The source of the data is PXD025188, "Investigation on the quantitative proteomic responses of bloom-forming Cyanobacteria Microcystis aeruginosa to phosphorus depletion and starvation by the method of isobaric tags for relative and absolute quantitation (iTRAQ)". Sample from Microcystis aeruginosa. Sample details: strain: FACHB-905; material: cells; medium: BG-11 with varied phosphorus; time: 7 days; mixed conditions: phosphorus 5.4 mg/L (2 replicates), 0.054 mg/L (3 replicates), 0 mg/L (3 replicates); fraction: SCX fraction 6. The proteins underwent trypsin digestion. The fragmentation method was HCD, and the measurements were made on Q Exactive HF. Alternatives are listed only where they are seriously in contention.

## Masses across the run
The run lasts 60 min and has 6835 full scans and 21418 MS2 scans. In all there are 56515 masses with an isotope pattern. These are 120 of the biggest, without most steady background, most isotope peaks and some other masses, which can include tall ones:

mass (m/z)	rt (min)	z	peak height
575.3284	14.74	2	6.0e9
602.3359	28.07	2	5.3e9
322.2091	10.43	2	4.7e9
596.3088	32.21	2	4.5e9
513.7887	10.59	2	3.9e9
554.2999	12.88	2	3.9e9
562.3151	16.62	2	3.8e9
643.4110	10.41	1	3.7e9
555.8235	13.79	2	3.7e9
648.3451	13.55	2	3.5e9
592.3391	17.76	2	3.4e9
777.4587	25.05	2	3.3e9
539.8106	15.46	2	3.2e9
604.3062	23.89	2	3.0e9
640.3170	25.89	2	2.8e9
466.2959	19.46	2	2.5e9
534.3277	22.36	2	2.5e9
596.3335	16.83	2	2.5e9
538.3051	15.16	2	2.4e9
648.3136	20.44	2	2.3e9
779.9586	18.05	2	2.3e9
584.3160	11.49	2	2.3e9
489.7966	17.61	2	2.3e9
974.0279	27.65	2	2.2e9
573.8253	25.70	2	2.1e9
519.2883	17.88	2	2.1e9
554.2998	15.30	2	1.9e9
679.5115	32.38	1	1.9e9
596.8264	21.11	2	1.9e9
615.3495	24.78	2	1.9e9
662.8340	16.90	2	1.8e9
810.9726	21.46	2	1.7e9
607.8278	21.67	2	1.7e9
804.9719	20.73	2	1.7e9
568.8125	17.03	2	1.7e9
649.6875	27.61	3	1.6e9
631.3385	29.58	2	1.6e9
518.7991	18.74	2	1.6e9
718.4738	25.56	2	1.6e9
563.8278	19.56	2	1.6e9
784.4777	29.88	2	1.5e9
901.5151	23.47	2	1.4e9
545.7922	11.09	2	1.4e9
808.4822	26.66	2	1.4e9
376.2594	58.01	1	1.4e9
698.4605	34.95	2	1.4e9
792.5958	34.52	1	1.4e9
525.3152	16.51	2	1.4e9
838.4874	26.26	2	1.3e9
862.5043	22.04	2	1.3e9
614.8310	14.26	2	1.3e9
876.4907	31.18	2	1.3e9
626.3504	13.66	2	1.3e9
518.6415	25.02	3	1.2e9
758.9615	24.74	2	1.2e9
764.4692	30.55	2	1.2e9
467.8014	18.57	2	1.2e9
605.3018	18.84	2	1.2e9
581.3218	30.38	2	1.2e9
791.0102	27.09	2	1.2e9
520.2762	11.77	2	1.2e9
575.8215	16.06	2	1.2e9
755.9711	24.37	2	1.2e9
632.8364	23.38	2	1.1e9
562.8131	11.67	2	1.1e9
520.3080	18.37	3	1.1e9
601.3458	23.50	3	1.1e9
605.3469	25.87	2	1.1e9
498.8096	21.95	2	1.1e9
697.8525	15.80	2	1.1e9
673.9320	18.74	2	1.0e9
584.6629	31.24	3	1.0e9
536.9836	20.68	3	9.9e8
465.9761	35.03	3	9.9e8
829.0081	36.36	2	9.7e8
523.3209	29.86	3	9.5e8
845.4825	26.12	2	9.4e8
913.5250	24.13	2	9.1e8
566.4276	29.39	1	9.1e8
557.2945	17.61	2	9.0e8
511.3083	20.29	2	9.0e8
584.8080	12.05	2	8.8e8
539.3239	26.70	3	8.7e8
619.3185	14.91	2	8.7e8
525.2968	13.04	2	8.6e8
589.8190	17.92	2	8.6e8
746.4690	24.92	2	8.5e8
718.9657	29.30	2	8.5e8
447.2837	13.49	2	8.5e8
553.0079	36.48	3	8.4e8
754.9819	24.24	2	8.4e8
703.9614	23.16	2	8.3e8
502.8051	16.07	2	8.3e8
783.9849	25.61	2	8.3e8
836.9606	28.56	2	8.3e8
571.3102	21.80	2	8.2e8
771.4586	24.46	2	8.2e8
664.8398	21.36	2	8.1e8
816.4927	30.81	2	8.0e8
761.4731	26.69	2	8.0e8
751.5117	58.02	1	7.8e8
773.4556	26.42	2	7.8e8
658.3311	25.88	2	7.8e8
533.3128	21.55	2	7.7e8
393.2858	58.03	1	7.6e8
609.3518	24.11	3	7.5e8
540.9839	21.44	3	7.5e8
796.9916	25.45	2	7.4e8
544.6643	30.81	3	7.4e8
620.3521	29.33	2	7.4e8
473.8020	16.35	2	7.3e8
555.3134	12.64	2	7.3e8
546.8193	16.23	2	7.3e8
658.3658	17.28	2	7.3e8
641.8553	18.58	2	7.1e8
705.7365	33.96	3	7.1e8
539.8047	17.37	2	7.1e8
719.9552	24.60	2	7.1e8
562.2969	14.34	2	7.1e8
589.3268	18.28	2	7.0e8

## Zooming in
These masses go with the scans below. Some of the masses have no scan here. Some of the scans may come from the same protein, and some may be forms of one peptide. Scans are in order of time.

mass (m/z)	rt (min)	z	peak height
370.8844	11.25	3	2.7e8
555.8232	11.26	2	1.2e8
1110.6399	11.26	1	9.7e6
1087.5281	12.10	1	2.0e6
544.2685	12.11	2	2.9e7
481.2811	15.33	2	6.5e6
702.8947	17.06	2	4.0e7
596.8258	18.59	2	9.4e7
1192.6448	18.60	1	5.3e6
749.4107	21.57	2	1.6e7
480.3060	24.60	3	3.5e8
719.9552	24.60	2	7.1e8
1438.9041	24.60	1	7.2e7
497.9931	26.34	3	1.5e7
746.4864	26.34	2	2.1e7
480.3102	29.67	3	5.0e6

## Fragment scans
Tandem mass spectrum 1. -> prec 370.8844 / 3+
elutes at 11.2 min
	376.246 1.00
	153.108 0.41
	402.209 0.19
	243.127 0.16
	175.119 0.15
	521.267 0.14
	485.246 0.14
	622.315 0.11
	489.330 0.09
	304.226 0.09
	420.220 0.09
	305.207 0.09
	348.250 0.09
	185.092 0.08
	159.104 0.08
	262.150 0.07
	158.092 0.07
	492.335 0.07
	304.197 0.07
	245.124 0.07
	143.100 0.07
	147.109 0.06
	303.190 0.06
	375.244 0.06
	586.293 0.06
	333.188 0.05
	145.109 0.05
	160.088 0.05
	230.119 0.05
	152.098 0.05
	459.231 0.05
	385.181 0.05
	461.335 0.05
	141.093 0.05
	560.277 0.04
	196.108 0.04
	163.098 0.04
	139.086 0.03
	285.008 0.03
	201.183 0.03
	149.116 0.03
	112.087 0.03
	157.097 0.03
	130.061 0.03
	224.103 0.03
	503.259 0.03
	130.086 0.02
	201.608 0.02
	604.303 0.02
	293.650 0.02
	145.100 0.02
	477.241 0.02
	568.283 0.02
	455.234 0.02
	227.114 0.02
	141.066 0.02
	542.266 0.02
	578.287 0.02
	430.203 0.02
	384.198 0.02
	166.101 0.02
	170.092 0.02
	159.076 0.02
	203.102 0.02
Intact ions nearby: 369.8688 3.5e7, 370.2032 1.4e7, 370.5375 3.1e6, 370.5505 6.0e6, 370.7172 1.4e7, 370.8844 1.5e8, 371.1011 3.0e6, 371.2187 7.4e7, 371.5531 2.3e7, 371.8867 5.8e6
Call: [iTRAQ8plex]-AITTSASR
Match probability: 99%
Explained peaks: y1 = 175.119; y2 = 262.150; y3 = 333.188; y4 = 420.220; y5 = 521.267; y6 = 622.315; b1 = 376.246; b2 = 489.330; y1-NH3 = 158.092; y2-NH3 = 245.124; y4-H2O = 402.209; y4-H2O 2+ = 201.608; y5-H2O = 503.259; y6-H2O = 604.303; a1 = 348.250; a2 = 461.335; int. SA-H2O = 141.066; int. SA = 159.076; int. TT-H2O = 185.092; int. TT = 203.102; imm R-NH3 = 112.087

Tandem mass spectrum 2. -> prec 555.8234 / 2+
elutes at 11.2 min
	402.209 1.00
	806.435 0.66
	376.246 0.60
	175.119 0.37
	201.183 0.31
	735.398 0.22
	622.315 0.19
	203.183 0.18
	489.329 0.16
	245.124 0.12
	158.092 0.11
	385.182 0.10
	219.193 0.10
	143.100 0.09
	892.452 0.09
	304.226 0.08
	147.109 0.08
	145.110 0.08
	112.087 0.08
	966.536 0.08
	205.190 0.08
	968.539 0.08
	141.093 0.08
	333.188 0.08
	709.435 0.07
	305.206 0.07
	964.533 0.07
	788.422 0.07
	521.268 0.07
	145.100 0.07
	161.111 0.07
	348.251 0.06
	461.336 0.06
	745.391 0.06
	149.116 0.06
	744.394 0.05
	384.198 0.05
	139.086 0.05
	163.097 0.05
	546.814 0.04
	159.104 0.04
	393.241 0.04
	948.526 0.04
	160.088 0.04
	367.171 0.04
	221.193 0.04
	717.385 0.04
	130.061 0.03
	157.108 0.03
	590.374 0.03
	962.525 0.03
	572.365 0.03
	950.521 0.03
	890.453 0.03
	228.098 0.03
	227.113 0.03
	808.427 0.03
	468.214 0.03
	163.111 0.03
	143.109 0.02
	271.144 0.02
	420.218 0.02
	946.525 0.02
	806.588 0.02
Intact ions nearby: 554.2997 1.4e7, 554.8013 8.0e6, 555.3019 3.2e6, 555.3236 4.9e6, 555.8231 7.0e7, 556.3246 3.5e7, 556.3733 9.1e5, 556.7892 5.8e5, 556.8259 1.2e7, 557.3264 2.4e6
The same neutral mass as scan 1, in a different charge state and at about the same time. The peaks in common include that scan's b1, b2, y1, y3, y4, y5 and y6.
Call: [iTRAQ8plex]-AITTSASR
Match probability: 99%
Explained peaks: y1 = 175.119; y3 = 333.188; y4 = 420.218; y5 = 521.268; y6 = 622.315; y7 = 735.398; b1 = 376.246; b2 = 489.329; b3 = 590.374; y1-H2O = 157.108; y1-NH3 = 158.092; y2-NH3 = 245.124; y4-H2O = 402.209; y7-H2O = 717.385; b3-H2O = 572.365; a1 = 348.251; a2 = 461.336; p-H2O 2+ = 546.814; imm R-NH3 = 112.087

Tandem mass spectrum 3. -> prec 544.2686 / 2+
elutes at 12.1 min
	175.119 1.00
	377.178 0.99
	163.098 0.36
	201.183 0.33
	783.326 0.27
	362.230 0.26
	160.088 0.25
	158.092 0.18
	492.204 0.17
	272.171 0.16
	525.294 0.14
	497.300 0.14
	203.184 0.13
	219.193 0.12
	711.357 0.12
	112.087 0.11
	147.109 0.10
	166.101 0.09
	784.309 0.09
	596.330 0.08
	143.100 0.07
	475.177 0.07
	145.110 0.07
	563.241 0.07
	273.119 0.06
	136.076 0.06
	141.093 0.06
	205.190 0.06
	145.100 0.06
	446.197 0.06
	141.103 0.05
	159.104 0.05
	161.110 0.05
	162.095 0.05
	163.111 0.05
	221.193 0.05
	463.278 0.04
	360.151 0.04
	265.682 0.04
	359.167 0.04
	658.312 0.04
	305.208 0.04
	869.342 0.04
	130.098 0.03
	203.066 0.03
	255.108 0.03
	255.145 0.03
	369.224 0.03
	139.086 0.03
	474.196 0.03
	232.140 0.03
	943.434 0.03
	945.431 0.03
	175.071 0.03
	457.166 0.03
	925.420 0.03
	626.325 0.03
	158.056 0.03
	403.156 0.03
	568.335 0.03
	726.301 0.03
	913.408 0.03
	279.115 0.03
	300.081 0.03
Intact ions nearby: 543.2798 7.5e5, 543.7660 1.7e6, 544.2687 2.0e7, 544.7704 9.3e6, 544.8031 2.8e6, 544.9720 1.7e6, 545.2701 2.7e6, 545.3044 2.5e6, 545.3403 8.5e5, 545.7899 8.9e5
Call: [iTRAQ8plex]-GYAN[Deamidated]SDR
Match probability: 98%
Explained peaks: y1 = 175.119; y3 = 377.178; y4 = 492.204; y5 = 563.241; y6 = 726.301; b1 = 362.230; b2 = 525.294; b3 = 596.330; b4 = 711.357; b6 = 913.408; y1-NH3 = 158.092; y2-NH3 = 273.119; y3-H2O = 359.167; y3-NH3 = 360.151; y4-H2O = 474.196; y4-NH3 = 475.177; a2 = 497.300; a3 = 568.335; int. N[Deamidated]S-CO = 175.071; int. N[Deamidated]S = 203.066; imm R-NH3 = 112.087; imm Y = 136.076

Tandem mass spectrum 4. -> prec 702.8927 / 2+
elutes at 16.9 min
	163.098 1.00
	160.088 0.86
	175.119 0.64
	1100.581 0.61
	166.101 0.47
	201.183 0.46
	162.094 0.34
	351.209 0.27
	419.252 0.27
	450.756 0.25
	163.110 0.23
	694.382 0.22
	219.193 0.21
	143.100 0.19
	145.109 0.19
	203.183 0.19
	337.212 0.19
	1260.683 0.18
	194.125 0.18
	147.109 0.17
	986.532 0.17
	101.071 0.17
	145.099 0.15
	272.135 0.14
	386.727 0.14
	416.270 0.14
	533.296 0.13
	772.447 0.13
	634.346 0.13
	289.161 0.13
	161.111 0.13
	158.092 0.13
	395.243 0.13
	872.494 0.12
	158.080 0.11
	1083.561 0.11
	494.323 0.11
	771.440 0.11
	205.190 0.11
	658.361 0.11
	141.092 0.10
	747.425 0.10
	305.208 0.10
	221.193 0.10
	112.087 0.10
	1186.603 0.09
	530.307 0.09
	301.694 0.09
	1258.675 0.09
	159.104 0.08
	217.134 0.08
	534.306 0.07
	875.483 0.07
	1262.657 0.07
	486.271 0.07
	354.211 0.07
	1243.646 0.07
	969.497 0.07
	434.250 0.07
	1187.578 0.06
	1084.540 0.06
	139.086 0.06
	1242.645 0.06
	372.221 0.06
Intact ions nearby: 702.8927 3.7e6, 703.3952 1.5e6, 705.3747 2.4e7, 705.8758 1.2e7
Call: [iTRAQ8plex]-NNTLQQINR
Match probability: 99%
Explained peaks: y1 = 175.119; y2 = 289.161; y4 = 530.307; y5 = 658.361; y6 = 771.440; y7 = 872.494; y8 = 986.532; b1 = 419.252; b2 = 533.296; b3 = 634.346; b4 = 747.425; b5 = 875.483; y1-NH3 = 158.092; y2-NH3 = 272.135; y8-NH3 = 969.497; p-NH3 2+ = 694.382; imm Q = 101.071; imm R-NH3 = 112.087

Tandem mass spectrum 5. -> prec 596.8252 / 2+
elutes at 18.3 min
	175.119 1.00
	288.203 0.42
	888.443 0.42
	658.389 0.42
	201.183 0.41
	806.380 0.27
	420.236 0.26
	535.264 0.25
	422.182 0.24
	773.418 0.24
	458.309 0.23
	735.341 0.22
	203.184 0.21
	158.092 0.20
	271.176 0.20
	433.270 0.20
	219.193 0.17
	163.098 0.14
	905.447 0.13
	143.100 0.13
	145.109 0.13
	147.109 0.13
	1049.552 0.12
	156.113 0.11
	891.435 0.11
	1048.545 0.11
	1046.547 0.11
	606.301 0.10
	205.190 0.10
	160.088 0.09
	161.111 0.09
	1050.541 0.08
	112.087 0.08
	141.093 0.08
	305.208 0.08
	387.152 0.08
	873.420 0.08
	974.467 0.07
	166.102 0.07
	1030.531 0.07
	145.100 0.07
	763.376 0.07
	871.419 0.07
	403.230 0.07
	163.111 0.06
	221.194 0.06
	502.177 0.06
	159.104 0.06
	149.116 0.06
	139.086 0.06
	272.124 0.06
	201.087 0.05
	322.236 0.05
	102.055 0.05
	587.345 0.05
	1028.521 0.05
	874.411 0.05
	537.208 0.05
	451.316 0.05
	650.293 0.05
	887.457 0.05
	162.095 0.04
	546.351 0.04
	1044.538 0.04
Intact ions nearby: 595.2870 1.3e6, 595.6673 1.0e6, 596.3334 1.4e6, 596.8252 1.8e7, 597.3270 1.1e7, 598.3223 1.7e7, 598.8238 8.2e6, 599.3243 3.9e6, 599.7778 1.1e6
Call: [iTRAQ8plex]-DDAQ[Deamidated]AVIR
Match probability: 99%
Explained peaks: y1 = 175.119; y2 = 288.203; y4 = 458.309; y5 = 587.345; y6 = 658.389; y7 = 773.418; b1 = 420.236; b2 = 535.264; b3 = 606.301; b4 = 735.341; b5 = 806.380; b6 = 905.447; y1-NH3 = 158.092; y2-NH3 = 271.176; b6-H2O = 887.457; int. AQ[Deamidated] = 201.087; int. AQ[Deamidated]A = 272.124; int. DAQ[Deamidated]A = 387.152; imm R-NH3 = 112.087

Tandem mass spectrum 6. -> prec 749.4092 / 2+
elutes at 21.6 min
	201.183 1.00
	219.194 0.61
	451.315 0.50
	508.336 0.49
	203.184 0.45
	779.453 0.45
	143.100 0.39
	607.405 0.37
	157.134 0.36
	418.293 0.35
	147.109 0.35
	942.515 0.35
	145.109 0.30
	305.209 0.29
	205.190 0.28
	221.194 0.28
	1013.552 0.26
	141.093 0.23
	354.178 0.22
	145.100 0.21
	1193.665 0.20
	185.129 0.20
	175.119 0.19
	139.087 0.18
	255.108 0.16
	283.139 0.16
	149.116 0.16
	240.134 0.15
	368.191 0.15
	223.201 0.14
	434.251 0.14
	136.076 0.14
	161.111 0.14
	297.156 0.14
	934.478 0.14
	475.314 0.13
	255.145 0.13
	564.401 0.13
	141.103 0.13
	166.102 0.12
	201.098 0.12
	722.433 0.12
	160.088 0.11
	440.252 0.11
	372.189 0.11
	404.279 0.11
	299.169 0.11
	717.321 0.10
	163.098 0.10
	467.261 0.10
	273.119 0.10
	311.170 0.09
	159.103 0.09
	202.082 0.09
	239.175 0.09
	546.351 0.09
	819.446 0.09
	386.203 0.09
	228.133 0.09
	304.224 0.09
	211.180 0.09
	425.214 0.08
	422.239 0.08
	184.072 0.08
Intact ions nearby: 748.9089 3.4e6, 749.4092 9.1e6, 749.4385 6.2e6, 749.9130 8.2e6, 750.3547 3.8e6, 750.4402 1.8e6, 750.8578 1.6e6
Call: ALGGSVAYGDVGK[iTRAQ8plex]
Match probability: 99%
Explained peaks: y1 = 451.315; y2 = 508.336; y3 = 607.405; y4 = 722.433; y5 = 779.453; y6 = 942.515; y7 = 1013.552; b2 = 185.129; b4 = 299.169; b5 = 386.203; b5-H2O = 368.191; b6-H2O = 467.261; a2 = 157.134; int. GGS-H2O = 184.072; int. GGS = 202.082; int. LGG = 228.133; imm Y = 136.076; tag ion = 305.209

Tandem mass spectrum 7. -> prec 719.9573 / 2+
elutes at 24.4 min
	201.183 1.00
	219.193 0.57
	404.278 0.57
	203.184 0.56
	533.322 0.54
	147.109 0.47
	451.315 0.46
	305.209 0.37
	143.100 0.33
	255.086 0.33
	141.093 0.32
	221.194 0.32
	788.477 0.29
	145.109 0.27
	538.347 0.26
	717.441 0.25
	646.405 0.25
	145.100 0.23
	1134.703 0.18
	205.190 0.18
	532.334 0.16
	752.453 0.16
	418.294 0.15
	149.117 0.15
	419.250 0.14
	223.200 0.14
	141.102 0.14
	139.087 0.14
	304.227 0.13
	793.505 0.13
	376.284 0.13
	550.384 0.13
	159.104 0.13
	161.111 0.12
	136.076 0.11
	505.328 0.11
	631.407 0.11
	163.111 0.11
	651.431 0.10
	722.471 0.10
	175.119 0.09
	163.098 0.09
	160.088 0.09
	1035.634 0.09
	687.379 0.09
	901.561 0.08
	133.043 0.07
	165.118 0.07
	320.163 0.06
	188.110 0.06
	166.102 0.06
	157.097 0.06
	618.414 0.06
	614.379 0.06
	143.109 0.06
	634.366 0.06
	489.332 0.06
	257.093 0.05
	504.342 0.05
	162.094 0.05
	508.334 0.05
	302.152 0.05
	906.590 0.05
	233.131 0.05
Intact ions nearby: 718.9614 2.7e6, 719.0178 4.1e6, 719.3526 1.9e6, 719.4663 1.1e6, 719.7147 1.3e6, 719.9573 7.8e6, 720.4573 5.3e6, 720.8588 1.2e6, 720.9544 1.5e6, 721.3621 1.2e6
Call: [iTRAQ8plex]-VEIAAISK[iTRAQ8plex]
Match probability: 99%
Explained peaks: y1 = 451.315; y2 = 538.347; y3 = 651.431; y4 = 722.471; y5 = 793.505; y6 = 906.590; y7 = 1035.634; b1 = 404.278; b2 = 533.322; b3 = 646.405; b4 = 717.441; b5 = 788.477; b6 = 901.561; a1 = 376.284; a2 = 505.328; a3 = 618.414; tag ion = 305.209

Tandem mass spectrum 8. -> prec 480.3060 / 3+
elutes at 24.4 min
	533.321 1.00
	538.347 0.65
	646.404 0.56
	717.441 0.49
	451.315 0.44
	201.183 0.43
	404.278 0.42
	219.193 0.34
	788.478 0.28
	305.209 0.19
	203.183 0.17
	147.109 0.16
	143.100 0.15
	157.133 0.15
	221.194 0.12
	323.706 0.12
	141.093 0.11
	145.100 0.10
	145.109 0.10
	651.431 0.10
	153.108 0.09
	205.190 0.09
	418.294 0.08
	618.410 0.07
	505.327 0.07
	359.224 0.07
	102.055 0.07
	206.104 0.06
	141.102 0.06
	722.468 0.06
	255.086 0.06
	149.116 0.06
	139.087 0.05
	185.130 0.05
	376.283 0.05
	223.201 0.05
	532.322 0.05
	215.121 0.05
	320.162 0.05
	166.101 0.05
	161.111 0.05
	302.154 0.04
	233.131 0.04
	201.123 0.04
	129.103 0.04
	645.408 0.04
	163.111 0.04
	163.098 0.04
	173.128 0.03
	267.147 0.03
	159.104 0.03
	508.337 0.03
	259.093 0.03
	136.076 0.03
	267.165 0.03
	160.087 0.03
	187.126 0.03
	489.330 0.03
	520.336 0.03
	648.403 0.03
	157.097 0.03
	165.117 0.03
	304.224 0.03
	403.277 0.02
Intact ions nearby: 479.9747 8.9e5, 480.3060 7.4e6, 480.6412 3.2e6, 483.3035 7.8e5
Same neutral mass as scan 7, at another charge and at about the same time. Recurring here: scan 7's b2, b3, b4, b5, y1, y2, y3 and y4.
Call: [iTRAQ8plex]-VEIAAISK[iTRAQ8plex]
Match probability: 99%
Explained peaks: y1 = 451.315; y2 = 538.347; y3 = 651.431; y4 = 722.468; b1 = 404.278; b2 = 533.321; b3 = 646.404; b4 = 717.441; b5 = 788.478; y2-H2O = 520.336; a1 = 376.283; a2 = 505.327; a3 = 618.410; int. IS-CO = 173.128; int. IS = 201.123; imm E = 102.055; tag ion = 305.209

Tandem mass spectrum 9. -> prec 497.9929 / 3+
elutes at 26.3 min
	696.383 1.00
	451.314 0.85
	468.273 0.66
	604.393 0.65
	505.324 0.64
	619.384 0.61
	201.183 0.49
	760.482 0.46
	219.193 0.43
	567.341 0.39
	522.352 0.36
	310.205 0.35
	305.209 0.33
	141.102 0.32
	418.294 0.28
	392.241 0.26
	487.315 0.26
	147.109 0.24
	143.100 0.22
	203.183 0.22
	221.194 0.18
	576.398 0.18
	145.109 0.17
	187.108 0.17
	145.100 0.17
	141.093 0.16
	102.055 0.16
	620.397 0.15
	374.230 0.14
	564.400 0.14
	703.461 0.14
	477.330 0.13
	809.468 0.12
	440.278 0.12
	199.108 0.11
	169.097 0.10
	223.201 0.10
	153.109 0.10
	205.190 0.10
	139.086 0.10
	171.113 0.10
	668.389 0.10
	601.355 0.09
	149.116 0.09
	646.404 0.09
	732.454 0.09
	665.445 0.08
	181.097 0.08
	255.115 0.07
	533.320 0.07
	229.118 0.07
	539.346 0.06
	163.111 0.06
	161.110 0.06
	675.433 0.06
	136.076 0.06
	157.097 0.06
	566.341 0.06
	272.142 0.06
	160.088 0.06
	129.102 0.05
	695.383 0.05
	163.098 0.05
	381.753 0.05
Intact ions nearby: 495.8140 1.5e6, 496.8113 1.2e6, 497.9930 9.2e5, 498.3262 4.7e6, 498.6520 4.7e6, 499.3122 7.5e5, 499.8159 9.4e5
Call: [iTRAQ8plex]-SLVVGIPAK[iTRAQ8plex]
Match probability: 99%
Explained peaks: y1 = 451.314; y2 = 522.352; y3 2+ = 310.205; b1 = 392.241; b2 = 505.324; b3 = 604.393; b4 = 703.461; b5 = 760.482; b2-H2O = 487.315; a2 = 477.330; a3 = 576.398; tag ion = 305.209

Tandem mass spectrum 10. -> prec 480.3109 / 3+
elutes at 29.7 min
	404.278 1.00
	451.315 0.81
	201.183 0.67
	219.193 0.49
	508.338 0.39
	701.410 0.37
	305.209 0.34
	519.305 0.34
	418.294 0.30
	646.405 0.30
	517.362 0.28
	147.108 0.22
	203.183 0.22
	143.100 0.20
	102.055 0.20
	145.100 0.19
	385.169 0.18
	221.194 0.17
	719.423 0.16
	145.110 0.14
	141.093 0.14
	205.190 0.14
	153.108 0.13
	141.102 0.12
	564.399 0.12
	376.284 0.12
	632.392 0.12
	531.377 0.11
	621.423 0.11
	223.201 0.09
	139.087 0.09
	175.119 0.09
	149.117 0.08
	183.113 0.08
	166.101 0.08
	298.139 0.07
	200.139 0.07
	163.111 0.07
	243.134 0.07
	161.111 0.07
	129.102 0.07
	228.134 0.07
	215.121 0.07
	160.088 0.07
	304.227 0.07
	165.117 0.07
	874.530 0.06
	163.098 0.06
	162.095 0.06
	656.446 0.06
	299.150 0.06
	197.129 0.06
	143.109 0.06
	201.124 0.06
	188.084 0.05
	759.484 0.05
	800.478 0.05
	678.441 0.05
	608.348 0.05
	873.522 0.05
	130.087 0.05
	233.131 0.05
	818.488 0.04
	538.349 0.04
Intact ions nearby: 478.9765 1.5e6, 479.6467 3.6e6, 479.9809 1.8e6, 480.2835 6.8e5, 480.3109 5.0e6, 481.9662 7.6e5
Call: [iTRAQ8plex]-VIELNIK[iTRAQ8plex] isolated at M+2
Match probability: 90%
Explained peaks: y1 = 451.315; y2 = 564.399; y3 = 678.441; b1 = 404.278; b2 = 517.362; b3 = 646.405; b4 = 759.484; b5 = 873.522; a1 = 376.284; imm E = 102.055; tag ion = 305.209; b5 13C = 874.530

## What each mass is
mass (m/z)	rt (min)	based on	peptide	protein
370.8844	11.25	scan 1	[iTRAQ8plex]-AITTSASR	cpcC1
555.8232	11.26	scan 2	[iTRAQ8plex]-AITTSASR	cpcC1
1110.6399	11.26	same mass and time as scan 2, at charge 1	[iTRAQ8plex]-AITTSASR	cpcC1
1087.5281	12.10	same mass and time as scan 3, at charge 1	[iTRAQ8plex]-GYAN[Deamidated]SDR	cpcC1
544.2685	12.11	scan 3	[iTRAQ8plex]-GYAN[Deamidated]SDR	cpcC1
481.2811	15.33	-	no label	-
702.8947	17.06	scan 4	[iTRAQ8plex]-NNTLQQINR	cpcC1
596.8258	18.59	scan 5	[iTRAQ8plex]-DDAQ[Deamidated]AVIR	cpcC1
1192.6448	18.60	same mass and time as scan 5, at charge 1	[iTRAQ8plex]-DDAQ[Deamidated]AVIR	cpcC1
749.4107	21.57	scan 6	ALGGSVAYGDVGK[iTRAQ8plex]	cpcC1
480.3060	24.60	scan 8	[iTRAQ8plex]-VEIAAISK[iTRAQ8plex]	cpcC1
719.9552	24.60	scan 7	[iTRAQ8plex]-VEIAAISK[iTRAQ8plex]	cpcC1
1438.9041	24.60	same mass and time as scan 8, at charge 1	[iTRAQ8plex]-VEIAAISK[iTRAQ8plex]	cpcC1
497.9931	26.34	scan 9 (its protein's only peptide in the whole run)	[iTRAQ8plex]-SLVVGIPAK[iTRAQ8plex]	Ferripyochelin binding protein (B0JKN8) (rests on one peptide)
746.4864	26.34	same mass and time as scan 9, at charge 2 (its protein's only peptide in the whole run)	[iTRAQ8plex]-SLVVGIPAK[iTRAQ8plex]	Ferripyochelin binding protein (B0JKN8) (rests on one peptide)
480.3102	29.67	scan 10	[iTRAQ8plex]-VIELNIK[iTRAQ8plex] isolated at M+2	cpcC1

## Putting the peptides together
- Scans 1, 2, 3, 4, 5, 6, 7, 8 and 10: 7 peptides of Phycobilisome rod linker polypeptide (cpcC1, B0JHB8). These scans cover residues 2-9, 30-37, 95-101, 174-180, 226-238, 242-249 and 270-278 of its 292 residues.